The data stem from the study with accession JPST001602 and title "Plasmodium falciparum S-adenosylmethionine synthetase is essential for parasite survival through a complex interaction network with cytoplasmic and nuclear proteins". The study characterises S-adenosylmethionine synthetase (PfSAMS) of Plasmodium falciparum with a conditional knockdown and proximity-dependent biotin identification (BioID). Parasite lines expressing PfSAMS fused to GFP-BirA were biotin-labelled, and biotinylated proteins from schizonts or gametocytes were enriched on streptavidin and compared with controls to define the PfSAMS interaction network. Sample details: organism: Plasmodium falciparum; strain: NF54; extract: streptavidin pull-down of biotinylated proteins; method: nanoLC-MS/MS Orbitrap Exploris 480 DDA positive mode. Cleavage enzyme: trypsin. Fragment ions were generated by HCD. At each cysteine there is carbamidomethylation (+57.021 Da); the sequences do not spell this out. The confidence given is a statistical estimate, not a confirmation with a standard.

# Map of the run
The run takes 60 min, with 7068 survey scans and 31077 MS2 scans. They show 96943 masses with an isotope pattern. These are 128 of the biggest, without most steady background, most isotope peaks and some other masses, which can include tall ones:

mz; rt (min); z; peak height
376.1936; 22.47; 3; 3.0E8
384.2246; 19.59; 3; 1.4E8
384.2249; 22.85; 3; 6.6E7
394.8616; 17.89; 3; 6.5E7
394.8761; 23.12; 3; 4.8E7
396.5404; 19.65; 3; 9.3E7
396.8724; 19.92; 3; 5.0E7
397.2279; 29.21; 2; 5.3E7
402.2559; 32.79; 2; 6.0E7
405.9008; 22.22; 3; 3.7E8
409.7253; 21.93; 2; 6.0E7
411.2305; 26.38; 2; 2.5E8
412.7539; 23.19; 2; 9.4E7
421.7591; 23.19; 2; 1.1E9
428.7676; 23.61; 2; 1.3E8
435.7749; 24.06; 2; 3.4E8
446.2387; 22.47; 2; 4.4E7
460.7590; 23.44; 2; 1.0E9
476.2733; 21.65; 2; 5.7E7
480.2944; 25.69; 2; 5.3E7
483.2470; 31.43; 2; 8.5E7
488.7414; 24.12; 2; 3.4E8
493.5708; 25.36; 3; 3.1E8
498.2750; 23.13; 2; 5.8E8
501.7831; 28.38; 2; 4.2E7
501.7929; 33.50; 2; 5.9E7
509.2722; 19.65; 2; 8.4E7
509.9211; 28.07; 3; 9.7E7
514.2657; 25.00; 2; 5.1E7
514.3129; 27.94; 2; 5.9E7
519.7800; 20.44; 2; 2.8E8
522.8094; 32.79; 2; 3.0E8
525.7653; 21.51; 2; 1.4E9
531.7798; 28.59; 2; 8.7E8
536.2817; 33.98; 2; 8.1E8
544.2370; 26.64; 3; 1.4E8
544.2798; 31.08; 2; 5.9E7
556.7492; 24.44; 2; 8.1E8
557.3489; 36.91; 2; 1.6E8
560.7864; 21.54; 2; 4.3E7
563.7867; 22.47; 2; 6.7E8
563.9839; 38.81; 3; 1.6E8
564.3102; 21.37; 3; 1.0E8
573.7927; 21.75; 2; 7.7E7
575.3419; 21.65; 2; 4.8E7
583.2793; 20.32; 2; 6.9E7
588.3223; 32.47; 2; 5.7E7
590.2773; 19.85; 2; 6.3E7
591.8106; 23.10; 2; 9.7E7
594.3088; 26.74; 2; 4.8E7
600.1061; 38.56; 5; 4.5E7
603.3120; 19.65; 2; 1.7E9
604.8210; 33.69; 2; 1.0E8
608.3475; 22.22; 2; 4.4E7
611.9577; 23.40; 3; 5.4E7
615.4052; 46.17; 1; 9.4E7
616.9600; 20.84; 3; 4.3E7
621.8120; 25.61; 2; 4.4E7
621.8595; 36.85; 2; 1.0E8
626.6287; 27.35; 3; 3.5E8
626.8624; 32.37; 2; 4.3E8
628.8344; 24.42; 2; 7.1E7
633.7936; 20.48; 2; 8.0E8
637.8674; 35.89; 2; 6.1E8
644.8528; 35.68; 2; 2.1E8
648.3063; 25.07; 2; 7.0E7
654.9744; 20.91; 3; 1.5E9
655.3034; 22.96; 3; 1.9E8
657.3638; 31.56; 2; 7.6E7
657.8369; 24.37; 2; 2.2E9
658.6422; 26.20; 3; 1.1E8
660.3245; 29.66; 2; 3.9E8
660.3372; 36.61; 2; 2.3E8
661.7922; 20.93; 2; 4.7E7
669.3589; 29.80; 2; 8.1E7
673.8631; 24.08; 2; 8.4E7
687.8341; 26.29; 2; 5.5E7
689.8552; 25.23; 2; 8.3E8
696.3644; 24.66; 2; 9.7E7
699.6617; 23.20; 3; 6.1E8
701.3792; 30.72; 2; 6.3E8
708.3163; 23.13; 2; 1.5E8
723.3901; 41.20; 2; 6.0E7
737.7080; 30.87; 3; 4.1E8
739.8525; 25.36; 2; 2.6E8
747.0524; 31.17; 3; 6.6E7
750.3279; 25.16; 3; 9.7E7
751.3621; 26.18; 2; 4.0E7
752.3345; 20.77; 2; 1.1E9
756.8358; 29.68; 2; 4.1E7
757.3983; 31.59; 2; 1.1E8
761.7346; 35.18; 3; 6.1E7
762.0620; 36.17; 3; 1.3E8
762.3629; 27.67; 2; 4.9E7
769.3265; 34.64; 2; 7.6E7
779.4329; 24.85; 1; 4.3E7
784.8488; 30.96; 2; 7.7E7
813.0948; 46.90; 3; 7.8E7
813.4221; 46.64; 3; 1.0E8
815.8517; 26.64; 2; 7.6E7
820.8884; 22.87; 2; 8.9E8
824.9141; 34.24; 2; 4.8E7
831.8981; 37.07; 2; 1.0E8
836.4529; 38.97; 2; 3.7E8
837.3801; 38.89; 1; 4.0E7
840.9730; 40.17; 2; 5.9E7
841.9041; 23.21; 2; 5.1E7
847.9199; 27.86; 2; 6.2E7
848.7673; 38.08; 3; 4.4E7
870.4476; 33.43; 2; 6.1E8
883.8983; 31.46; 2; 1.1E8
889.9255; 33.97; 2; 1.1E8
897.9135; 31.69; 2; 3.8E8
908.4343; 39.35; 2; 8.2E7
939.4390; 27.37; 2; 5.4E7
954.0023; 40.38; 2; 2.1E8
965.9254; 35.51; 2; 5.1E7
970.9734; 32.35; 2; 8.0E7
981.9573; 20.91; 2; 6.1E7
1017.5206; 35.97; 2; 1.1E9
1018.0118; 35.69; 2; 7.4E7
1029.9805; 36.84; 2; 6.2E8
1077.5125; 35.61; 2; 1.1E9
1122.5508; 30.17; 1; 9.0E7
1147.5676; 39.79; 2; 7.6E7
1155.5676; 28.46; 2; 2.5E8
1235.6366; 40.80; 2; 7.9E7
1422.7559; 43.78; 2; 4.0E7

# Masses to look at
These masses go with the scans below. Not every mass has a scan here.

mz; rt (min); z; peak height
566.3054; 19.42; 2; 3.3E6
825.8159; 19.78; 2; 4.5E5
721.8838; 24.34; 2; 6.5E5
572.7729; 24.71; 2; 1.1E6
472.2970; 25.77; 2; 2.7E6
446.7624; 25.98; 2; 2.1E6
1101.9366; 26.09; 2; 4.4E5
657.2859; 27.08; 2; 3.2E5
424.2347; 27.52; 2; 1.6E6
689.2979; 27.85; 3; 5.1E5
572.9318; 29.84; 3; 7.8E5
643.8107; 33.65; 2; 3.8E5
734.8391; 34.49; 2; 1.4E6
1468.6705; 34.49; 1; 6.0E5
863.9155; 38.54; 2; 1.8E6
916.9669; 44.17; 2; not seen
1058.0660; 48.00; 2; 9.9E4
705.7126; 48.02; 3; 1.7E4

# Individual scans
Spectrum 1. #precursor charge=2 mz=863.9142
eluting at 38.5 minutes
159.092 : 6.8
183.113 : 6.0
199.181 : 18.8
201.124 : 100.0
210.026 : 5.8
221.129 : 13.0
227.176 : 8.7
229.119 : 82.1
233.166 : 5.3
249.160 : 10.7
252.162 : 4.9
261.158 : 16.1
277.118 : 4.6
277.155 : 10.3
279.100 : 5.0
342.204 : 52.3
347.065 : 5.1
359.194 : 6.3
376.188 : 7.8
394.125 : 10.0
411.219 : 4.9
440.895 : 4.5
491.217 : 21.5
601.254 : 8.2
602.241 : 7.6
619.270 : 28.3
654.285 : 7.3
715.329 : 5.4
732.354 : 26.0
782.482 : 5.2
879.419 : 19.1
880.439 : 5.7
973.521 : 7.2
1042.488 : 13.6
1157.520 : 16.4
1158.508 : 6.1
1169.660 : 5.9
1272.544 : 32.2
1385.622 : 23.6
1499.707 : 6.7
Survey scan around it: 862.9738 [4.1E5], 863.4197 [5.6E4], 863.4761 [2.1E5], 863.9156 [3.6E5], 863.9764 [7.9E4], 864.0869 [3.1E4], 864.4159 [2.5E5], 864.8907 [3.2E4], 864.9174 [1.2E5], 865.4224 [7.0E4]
Assigned peaks: 261.16 (y2), 376.19 (y3), 491.22 (y4), 619.27 (y5), 732.35 (y6), 879.42 (y7), 1042.49 (y8), 1157.52 (y9), 1272.54 (y10), 1385.62 (y11), 229.12 (b2), 342.20 (b3), 601.25 (y5-H2O), 602.24 (y5-NH3), 715.33 (y6-NH3), 201.12 (a2), 199.18 (internal IL-CO), 227.18 (internal IL), 279.10 (internal DY), 394.13 (internal DDY)
Ranking: {"DILLDDYFLQDDNK": "99%"}

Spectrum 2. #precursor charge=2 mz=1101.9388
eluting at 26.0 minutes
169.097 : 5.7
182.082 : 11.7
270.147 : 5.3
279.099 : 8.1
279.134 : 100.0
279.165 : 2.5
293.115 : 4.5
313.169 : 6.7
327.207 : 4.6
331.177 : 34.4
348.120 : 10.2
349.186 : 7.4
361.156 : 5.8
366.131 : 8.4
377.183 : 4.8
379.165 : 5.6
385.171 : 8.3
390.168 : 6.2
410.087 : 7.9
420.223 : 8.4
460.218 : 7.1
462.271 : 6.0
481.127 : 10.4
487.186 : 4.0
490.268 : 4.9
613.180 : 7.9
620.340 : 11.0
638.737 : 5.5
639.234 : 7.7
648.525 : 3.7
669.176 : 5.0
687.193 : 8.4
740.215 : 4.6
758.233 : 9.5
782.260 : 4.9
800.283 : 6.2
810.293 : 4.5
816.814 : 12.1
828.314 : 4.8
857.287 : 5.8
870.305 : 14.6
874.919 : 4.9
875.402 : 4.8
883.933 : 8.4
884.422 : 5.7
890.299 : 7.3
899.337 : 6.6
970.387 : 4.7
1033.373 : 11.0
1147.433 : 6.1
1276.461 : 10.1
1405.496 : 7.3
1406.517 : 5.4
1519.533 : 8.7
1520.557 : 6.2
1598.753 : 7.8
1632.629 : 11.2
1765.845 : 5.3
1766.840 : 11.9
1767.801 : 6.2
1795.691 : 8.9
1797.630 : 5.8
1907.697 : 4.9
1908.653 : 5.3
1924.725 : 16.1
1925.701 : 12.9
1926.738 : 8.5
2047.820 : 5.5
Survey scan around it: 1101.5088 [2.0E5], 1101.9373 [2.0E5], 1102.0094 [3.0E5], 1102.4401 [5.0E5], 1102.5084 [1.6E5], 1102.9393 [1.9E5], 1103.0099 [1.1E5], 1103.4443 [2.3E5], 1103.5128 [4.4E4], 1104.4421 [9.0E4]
Assigned peaks: 182.08 (y1), 279.13 (y2), 639.23 (b5), 870.31 (b7), 1033.37 (b8), 1147.43 (b9), 1276.46 (b10), 638.74 (b10++), 1405.50 (b11), 1519.53 (b12), 1632.63 (b13), 816.81 (b13++), 1795.69 (b14), 1924.73 (b15), 390.17 (y3-H2O), 2047.82 (y16-H2O), 1907.70 (b15-NH3), 293.12 (internal YE)
Ranking: {"HEDEQCAYNEENIYEPY": "99%"}

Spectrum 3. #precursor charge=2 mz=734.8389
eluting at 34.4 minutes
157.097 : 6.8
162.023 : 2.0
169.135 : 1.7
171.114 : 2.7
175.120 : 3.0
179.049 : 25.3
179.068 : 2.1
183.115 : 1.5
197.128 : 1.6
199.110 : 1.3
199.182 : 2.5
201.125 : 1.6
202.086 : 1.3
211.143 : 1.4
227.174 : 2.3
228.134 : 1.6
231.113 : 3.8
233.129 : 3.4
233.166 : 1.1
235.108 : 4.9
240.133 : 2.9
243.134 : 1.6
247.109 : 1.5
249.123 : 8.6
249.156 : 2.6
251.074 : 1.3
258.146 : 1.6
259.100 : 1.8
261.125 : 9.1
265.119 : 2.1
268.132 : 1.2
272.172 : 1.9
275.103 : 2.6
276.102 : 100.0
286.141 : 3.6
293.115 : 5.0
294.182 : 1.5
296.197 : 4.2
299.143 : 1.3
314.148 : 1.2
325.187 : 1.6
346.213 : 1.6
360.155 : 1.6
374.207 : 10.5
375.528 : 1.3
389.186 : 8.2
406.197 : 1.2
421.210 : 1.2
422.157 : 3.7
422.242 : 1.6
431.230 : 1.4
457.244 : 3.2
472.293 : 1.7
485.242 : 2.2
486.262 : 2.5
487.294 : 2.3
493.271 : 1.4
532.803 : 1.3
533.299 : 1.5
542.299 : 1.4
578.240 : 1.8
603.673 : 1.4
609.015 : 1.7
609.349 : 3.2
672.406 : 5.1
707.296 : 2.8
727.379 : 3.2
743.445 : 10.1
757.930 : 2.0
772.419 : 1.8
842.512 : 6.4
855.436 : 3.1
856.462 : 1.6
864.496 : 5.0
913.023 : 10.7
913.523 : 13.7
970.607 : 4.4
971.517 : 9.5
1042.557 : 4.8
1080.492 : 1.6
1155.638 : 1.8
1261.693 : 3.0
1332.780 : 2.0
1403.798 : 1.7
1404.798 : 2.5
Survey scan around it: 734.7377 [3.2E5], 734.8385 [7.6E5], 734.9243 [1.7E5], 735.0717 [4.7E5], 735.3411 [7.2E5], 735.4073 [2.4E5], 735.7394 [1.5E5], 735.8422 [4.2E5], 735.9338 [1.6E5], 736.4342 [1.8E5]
Assigned peaks: 179.05 (y1), 276.10 (y2), 389.19 (y3), 157.10 (b2), 286.14 (b3), 707.30 (b6), 1080.49 (b9), 268.13 (b3-H2O), 258.15 (a3), 374.21 (internal PYI), 422.16 (internal EYE), 487.29 (internal PYIL)
Ranking: {"GVEYEEPYILPC": "99%"}

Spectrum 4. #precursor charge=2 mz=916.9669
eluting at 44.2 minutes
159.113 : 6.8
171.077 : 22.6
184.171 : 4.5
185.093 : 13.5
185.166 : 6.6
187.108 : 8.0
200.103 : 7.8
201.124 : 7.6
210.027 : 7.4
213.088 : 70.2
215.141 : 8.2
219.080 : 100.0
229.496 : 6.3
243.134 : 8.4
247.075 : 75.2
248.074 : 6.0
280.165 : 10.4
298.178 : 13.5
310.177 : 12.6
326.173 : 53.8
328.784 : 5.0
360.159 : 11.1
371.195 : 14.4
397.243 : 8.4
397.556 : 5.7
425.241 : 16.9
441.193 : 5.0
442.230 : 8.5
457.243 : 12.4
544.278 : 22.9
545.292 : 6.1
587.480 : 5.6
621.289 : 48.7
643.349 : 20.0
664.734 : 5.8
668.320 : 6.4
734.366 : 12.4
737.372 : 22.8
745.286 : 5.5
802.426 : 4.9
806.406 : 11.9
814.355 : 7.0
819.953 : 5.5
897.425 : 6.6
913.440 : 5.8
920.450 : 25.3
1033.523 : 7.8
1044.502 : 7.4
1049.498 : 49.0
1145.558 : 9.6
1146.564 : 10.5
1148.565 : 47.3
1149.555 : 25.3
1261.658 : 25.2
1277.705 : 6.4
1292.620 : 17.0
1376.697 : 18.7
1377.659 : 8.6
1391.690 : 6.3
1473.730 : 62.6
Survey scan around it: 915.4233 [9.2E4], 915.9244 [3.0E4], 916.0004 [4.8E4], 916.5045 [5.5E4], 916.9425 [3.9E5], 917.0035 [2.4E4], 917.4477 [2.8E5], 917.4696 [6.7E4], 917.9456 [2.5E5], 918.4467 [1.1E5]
Assigned peaks: 621.29 (y5), 734.37 (y6), 1044.50 (y8), 1145.56 (y9), 1292.62 (y10), 1391.69 (y11), 243.13 (b2), 371.20 (b3), 442.23 (b4), 215.14 (a2), 1146.56 (y9 13C)
Ranking: {"IEQAVFTFYLPFDDK": "90%"}
Probable second peptide in the scan: DMLPDIVENYVSFYK (2+), giving 247.08 (b2), 310.18 (y2), 360.16 (b3), 457.24 (y3), 544.28 (y4), 643.35 (y5), 806.41 (y6), 920.45 (y7), 1049.50 (y8), 1148.57 (y9), 1473.73 (y12)

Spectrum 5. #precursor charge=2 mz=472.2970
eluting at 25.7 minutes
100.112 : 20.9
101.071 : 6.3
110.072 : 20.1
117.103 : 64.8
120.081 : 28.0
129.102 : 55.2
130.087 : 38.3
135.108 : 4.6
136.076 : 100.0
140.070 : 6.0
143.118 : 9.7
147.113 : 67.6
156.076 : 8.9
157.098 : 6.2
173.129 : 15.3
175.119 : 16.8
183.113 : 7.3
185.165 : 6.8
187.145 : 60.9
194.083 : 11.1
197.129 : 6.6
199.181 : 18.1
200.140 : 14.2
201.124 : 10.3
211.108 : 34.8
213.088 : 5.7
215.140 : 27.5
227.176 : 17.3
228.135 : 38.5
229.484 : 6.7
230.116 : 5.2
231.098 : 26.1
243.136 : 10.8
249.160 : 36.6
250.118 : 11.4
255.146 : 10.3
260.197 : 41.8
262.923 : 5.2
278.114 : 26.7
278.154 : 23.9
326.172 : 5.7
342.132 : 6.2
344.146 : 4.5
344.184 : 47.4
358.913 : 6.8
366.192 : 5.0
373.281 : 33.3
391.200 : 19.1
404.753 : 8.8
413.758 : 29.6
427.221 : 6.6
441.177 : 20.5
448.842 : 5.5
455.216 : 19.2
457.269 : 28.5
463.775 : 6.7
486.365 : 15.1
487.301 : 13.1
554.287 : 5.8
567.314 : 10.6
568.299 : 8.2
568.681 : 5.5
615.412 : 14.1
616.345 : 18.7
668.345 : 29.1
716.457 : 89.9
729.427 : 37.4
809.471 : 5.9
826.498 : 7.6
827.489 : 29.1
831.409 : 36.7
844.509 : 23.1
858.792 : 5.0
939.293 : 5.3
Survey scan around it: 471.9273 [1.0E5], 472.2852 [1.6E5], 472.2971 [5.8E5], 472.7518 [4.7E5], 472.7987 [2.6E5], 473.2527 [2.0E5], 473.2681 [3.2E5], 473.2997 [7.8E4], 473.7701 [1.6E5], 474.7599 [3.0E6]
Assigned peaks: 147.11 (y1), 260.20 (y2), 373.28 (y3), 486.37 (y4), 615.41 (y5), 716.46 (y6), 844.51 (y7), 228.14 (b2), 129.10 (y1-H2O), 130.09 (y1-NH3), 826.50 (y7-H2O), 827.49 (y7-NH3), 413.76 (y7-H2O++), 211.11 (b2-NH3), 554.29 (b5-NH3), 200.14 (a2), 326.17 (internal TEI-H2O), 344.18 (internal TEI), 101.07 (immonium Q)
Ranking: {"VQTEILIK": "99%"}
Probable second peptide in the scan: TLIEAIQR (2+), giving 175.12 (y1), 215.14 (b2), 457.27 (b4), 487.30 (y4), 616.35 (y5), 729.43 (y6)

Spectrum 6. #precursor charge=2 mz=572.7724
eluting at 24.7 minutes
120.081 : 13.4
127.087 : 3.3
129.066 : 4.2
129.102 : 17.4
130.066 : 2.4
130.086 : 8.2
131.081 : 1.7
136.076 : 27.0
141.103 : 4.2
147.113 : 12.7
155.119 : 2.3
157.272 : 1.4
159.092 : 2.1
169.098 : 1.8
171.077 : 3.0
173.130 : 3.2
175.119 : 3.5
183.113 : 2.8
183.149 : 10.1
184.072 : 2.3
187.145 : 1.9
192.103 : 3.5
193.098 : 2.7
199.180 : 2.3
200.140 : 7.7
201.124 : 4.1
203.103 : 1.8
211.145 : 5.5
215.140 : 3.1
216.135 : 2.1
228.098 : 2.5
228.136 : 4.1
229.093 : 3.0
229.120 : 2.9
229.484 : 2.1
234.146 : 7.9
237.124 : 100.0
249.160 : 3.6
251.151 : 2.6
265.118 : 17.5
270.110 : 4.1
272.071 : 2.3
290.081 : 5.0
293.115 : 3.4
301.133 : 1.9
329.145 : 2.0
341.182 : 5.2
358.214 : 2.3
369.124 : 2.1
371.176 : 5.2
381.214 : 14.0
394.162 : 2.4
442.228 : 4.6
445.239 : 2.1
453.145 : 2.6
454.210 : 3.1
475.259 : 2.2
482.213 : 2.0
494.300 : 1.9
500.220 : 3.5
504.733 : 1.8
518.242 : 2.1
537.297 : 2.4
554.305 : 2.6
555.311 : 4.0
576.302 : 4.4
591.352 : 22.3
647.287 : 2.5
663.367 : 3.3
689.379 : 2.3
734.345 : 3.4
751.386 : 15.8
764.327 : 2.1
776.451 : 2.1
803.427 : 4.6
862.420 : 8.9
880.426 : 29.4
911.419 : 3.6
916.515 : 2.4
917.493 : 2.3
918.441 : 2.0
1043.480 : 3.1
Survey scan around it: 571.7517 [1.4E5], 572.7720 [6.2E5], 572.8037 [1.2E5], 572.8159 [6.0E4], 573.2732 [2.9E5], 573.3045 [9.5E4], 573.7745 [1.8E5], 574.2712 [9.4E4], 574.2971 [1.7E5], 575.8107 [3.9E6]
Assigned peaks: 147.11 (y1), 234.15 (y2), 381.21 (y3), 494.30 (y4), 591.35 (y5), 751.39 (y6), 880.43 (y7), 1043.48 (y8), 265.12 (b2), 394.16 (b3), 764.33 (b6), 129.10 (y1-H2O), 130.09 (y1-NH3), 216.14 (y2-H2O), 862.42 (y7-H2O), 237.12 (a2), 183.15 (internal PI-CO), 211.15 (internal PI), 272.07 (internal EC-H2O), 290.08 (internal EC), 293.12 (internal YE), 358.21 (internal PIF), 371.18 (internal CPI), 453.15 (internal YEC), 500.22 (internal ECPI), 518.24 (internal CPIF), 120.08 (immonium F), 136.08 (immonium Y)
Ranking: {"TYECPIFSK": "99%"}

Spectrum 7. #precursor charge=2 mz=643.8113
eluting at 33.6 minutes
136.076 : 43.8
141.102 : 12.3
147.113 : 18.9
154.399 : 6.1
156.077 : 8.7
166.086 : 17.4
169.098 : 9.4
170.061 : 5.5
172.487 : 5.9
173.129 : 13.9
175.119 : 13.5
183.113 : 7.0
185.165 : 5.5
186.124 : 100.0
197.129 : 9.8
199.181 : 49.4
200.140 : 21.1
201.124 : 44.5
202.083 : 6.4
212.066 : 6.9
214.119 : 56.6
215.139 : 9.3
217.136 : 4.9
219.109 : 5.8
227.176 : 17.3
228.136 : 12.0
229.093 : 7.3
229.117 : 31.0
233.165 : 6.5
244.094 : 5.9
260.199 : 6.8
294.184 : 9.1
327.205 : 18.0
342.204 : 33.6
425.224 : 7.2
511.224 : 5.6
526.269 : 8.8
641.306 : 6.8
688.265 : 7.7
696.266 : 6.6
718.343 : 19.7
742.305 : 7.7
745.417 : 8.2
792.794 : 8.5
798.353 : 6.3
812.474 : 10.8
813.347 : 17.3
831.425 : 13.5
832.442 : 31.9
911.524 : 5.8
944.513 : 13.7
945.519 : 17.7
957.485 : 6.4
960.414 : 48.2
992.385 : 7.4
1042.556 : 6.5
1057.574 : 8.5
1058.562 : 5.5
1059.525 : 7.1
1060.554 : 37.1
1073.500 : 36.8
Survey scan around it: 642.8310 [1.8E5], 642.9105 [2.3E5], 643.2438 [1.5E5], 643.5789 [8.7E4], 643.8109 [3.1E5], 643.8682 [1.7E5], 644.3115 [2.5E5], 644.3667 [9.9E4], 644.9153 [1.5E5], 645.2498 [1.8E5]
Assigned peaks: 147.11 (y1), 294.18 (y2), 425.22 (y3), 526.27 (y4), 641.31 (y5), 813.35 (y7), 960.41 (y8), 1073.50 (y9), 214.12 (b2), 327.21 (b3), 186.12 (a2)
Ranking: {"NVIFGDDTMFK": "99%"}

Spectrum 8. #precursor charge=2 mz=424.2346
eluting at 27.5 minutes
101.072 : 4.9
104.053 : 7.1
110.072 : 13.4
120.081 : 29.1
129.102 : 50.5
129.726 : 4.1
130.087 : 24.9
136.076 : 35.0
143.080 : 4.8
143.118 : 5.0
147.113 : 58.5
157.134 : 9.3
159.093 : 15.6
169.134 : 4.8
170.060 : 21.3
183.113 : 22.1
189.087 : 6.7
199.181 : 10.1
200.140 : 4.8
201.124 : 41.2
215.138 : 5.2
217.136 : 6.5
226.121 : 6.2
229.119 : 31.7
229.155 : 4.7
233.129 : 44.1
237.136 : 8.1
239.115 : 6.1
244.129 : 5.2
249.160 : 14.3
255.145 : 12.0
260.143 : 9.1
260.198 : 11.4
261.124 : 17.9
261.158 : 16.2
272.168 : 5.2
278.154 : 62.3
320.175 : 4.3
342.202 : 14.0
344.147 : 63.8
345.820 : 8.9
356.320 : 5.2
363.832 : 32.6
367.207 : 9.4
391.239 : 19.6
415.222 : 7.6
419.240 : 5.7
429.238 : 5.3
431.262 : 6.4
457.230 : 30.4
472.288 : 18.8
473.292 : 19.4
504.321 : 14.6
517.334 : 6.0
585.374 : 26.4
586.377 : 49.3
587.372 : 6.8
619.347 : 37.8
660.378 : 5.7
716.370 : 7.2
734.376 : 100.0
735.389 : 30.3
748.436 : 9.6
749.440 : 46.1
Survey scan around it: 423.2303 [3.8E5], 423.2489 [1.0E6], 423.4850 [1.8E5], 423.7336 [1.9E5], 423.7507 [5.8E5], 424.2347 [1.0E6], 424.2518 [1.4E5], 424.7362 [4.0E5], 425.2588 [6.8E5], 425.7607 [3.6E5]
Assigned peaks: 147.11 (y1), 278.15 (y2), 391.24 (y3), 504.32 (y4), 619.35 (y5), 734.38 (y6), 229.12 (b2), 344.15 (b3), 457.23 (b4), 129.10 (y1-H2O), 130.09 (y1-NH3), 260.14 (y2-H2O), 261.12 (y2-NH3), 716.37 (y6-H2O), 201.12 (a2), 429.24 (a4), 342.20 (internal DLL), 104.05 (immonium M)
Ranking: {"LDDLLMK": "99%"}

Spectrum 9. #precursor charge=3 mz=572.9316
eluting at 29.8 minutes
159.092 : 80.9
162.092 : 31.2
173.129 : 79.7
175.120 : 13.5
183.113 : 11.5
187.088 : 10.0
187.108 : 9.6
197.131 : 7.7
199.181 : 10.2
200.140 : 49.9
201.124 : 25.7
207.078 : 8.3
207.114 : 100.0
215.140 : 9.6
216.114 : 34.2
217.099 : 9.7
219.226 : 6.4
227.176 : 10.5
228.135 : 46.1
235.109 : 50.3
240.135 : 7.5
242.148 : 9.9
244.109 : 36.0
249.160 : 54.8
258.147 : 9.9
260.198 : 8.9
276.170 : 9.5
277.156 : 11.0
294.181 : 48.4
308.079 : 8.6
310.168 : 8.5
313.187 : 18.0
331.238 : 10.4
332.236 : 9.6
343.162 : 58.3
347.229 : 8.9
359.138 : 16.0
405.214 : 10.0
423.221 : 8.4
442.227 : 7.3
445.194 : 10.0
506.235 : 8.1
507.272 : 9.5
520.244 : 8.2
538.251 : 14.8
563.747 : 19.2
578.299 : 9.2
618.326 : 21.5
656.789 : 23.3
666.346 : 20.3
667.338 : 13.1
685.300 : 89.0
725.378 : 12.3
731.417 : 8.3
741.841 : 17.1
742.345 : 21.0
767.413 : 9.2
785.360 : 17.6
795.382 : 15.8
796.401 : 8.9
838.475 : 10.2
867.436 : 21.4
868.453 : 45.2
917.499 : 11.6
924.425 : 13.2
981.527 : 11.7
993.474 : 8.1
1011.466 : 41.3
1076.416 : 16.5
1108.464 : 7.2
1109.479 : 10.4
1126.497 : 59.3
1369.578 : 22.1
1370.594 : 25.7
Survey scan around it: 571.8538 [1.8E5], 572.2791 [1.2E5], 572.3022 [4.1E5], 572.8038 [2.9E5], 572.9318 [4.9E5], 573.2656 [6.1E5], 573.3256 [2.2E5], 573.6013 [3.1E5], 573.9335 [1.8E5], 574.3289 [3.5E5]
Assigned peaks: 294.18 (y2), 423.22 (y3), 538.25 (y4), 666.35 (y5), 795.38 (y6), 924.43 (y7), 1011.47 (y8), 506.24 (y8++), 1126.50 (y9), 563.75 (y9++), 656.79 (y10++), 1369.58 (y11), 685.30 (y11++), 741.84 (y12++), 785.36 (y13++), 235.11 (b2), 405.21 (b4), 276.17 (y2-H2O), 277.16 (y2-NH3), 520.24 (y4-H2O), 1108.46 (y9-H2O), 1109.48 (y9-NH3), 217.10 (b2-H2O), 207.11 (a2), 173.13 (internal SI-CO), 183.11 (internal SI-H2O), 201.12 (internal SI), 216.11 (internal GW-CO), 240.14 (internal EK-H2O), 244.11 (internal GW), 258.15 (internal EK), 359.14 (internal GWD), 159.09 (immonium W), 742.35 (y12++ 13C)
Ranking: {"FSIGWDSEEKDEFK": "99%"}

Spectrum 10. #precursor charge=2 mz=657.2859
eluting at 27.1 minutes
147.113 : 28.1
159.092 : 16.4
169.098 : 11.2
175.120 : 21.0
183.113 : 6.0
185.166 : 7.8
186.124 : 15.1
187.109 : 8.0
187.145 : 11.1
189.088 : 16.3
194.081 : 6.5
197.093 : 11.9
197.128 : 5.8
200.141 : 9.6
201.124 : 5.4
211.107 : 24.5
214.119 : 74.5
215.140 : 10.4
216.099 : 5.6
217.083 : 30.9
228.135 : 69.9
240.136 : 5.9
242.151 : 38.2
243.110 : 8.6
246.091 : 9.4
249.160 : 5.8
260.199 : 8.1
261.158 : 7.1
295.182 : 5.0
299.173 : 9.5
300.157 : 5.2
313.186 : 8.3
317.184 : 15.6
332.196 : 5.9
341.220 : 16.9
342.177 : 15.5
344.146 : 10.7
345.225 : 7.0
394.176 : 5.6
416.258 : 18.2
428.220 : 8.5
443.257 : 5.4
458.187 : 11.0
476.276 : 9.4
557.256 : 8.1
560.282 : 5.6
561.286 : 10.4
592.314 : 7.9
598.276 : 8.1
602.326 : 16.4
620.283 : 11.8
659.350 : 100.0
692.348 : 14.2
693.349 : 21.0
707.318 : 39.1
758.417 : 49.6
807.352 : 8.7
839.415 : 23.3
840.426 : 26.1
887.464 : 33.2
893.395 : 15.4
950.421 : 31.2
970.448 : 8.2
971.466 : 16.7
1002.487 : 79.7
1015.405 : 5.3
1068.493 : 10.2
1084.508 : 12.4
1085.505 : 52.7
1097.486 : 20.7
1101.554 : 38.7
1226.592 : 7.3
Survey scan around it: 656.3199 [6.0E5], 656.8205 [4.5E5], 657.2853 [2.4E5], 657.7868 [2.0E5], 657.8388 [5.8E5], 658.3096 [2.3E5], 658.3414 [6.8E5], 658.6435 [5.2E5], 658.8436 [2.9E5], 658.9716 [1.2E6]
Assigned peaks: 175.12 (y1), 620.28 (y5), 707.32 (y6), 893.40 (y7), 950.42 (y8), 1097.49 (y9), 217.08 (b2), 189.09 (a2), 159.09 (immonium W)
Ranking: {"SEFGWSANMER": "99%"}

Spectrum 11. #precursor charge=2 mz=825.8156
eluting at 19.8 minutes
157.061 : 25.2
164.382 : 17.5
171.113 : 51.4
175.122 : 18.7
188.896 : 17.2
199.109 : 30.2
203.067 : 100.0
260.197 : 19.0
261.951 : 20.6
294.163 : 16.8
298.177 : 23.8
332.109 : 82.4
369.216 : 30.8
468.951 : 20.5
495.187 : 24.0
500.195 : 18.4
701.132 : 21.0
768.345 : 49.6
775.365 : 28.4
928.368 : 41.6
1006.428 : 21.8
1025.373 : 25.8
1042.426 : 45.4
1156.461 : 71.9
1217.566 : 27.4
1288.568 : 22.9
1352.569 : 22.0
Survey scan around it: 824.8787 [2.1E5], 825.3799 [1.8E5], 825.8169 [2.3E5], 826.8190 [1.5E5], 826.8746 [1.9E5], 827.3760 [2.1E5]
Assigned peaks: 260.20 (y2), 768.35 (y6), 928.37 (y7), 1042.43 (y8), 1156.46 (y9), 203.07 (b2), 332.11 (b3), 1025.37 (y8-NH3)
Ranking: {"SDEYNNCDDDYIK": "99%"}

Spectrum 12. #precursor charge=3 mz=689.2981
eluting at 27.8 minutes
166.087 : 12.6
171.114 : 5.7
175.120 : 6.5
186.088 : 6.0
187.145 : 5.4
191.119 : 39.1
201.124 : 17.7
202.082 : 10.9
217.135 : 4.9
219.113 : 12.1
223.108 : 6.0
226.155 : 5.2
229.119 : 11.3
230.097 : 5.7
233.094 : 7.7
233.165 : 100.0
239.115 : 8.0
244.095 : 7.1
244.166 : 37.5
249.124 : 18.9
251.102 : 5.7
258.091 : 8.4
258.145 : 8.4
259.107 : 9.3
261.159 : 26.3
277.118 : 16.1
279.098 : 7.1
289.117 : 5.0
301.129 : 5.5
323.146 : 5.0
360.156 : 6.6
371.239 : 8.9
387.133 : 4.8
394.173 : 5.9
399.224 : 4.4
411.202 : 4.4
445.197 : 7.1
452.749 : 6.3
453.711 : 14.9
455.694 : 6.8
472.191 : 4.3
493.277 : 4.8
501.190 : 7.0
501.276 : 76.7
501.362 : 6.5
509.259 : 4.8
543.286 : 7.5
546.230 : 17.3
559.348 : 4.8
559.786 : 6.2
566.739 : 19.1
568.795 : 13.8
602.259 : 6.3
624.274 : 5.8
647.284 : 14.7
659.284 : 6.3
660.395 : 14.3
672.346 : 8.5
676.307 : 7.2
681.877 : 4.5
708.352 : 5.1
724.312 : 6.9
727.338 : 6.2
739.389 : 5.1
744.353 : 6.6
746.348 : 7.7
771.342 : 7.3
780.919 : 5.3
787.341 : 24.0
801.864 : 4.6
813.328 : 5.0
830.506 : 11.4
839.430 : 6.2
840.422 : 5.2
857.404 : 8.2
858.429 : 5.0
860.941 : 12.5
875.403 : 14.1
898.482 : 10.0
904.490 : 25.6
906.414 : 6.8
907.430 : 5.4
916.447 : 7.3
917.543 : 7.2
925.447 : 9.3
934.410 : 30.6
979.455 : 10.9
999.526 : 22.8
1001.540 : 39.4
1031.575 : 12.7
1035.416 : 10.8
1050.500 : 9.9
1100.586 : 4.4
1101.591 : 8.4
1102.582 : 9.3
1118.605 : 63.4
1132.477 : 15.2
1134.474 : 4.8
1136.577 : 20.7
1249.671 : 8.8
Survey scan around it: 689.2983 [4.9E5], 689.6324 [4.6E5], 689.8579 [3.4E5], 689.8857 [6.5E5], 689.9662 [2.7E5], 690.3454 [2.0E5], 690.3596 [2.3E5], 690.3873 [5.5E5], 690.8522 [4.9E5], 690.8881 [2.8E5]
Assigned peaks: 166.09 (y1), 223.11 (y2), 546.23 (y5), 647.28 (y6), 746.35 (y7), 1035.42 (y9), 1132.48 (y10), 566.74 (y10++), 279.10 (b2), 602.26 (b5), 659.28 (b6), 787.34 (b7), 394.17 (b7++), 934.41 (b8), 251.10 (a2), 906.41 (a8)
Ranking: {"YDSVHGQFPCEVTHADGF": "99%"}

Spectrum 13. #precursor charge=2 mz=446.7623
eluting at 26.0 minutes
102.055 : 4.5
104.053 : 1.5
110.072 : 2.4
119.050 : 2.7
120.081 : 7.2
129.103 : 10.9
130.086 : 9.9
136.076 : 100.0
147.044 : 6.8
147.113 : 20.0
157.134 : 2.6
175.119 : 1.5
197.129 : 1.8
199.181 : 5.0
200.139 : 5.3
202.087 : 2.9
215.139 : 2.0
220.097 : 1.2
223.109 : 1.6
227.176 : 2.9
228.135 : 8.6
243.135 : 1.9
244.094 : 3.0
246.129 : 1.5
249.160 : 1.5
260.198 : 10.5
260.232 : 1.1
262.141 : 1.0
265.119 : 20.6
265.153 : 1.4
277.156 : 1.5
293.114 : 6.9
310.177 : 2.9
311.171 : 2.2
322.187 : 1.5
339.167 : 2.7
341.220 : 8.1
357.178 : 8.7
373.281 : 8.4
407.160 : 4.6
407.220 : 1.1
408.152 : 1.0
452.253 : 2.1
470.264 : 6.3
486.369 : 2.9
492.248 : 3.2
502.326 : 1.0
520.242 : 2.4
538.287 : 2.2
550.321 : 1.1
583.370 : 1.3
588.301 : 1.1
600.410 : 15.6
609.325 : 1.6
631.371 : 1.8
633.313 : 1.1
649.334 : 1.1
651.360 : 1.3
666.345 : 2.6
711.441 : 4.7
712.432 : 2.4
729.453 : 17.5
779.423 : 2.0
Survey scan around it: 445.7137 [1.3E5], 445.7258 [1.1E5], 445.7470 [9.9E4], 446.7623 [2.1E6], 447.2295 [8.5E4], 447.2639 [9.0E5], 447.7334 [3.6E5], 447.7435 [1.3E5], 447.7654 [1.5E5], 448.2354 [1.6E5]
Assigned peaks: 147.11 (y1), 260.20 (y2), 373.28 (y3), 486.37 (y4), 600.41 (y5), 729.45 (y6), 293.11 (b2), 407.16 (b3), 520.24 (b4), 129.10 (y1-H2O), 130.09 (y1-NH3), 711.44 (y6-H2O), 712.43 (y6-NH3), 265.12 (a2), 492.25 (a4), 199.18 (internal IL-CO), 200.14 (internal NI-CO), 227.18 (internal IL), 228.14 (internal NI), 244.09 (internal EN), 339.17 (internal ENI-H2O), 341.22 (internal NIL), 357.18 (internal ENI), 470.26 (internal ENIL), 102.06 (immonium E), 136.08 (immonium Y)
Ranking: {"YENILIK": "98%"}

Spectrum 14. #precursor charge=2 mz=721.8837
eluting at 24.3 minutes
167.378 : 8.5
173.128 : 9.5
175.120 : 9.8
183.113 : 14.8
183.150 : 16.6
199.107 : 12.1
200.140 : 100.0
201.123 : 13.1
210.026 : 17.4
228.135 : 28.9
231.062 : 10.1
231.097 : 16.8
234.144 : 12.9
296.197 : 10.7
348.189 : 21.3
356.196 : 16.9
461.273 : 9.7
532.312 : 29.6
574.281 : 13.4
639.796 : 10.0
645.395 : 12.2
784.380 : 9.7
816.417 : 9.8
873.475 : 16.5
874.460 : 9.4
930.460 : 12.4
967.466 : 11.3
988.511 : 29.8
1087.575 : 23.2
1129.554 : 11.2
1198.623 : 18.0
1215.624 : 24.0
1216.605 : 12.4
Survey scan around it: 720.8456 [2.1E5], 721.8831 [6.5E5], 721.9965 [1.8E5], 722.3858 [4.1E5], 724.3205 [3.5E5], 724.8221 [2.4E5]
Assigned peaks: 234.14 (y2), 348.19 (y3), 461.27 (y4), 532.31 (y5), 645.40 (y6), 873.48 (y8), 988.51 (y9), 1087.58 (y10), 1215.62 (y11), 228.14 (b2), 356.20 (b3), 1198.62 (y11-NH3), 200.14 (a2)
Ranking: {"NIQVDNNIALNSK": "99%"}

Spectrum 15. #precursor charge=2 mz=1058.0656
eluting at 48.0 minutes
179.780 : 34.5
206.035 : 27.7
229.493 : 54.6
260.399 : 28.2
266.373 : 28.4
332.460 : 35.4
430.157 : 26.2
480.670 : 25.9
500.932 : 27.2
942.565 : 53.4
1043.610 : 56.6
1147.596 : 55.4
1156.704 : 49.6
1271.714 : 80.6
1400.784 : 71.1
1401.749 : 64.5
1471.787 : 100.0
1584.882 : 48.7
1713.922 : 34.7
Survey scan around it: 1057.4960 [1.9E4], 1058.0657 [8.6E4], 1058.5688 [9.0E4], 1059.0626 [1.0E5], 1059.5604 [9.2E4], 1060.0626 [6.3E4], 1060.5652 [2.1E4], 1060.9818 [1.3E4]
Assigned peaks: 942.57 (y8), 1043.61 (y9), 1156.70 (y10), 1271.71 (y11), 1400.78 (y12), 1471.79 (y13), 1584.88 (y14), 1713.92 (y15)
Ranking: {"VSSQELAEDLTGIEILLER": "90%"}

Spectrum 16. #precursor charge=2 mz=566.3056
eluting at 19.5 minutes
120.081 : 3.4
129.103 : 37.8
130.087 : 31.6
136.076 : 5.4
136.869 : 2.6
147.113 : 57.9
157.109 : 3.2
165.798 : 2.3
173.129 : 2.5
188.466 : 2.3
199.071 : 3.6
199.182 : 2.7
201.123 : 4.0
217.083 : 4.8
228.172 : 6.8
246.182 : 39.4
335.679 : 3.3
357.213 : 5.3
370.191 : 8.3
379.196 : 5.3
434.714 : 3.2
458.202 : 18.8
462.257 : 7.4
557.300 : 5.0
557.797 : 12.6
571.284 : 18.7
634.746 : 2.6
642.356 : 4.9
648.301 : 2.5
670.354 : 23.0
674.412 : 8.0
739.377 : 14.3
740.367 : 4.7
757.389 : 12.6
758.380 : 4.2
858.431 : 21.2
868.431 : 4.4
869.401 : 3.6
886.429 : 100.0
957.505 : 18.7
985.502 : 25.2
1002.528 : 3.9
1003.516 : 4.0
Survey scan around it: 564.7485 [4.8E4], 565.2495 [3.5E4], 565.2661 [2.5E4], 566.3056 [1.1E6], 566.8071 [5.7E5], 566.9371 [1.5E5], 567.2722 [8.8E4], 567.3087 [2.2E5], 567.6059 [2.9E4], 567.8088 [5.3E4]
Assigned peaks: 147.11 (y1), 246.18 (y2), 462.26 (y4), 674.41 (y6), 458.20 (b4), 571.28 (b5), 670.35 (b6), 335.68 (b6++), 757.39 (b7), 379.20 (b7++), 886.43 (b8), 985.50 (b9), 129.10 (y1-H2O), 130.09 (y1-NH3), 228.17 (y2-H2O), 357.21 (y3-H2O), 739.38 (b7-H2O), 740.37 (b7-NH3), 370.19 (b7-H2O++), 869.40 (b8-NH3), 434.71 (b8-H2O++), 642.36 (a6), 858.43 (a8), 957.51 (a9), 557.30 (precursor-H2O++), 557.80 (precursor-NH3++), 199.07 (internal SE-H2O), 217.08 (internal SE)
Ranking: {"RGEDIVSEVK": "99%"}

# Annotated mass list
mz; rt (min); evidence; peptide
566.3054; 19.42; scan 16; RGEDIVSEVK
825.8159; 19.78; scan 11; SDEYNNCDDDYIK
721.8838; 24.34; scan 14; NIQVDNNIALNSK
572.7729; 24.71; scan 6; TYECPIFSK
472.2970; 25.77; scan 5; VQTEILIK
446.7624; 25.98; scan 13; YENILIK
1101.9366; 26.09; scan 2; HEDEQCAYNEENIYEPY
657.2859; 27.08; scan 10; SEFGWSANMER
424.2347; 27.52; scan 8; LDDLLMK
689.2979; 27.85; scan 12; YDSVHGQFPCEVTHADGF
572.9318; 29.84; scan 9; FSIGWDSEEKDEFK
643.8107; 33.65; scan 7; NVIFGDDTMFK
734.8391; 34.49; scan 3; GVEYEEPYILPC
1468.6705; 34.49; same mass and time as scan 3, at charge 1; GVEYEEPYILPC
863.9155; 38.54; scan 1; DILLDDYFLQDDNK
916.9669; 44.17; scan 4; IEQAVFTFYLPFDDK
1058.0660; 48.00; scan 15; VSSQELAEDLTGIEILLER
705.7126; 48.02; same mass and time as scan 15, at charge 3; VSSQELAEDLTGIEILLER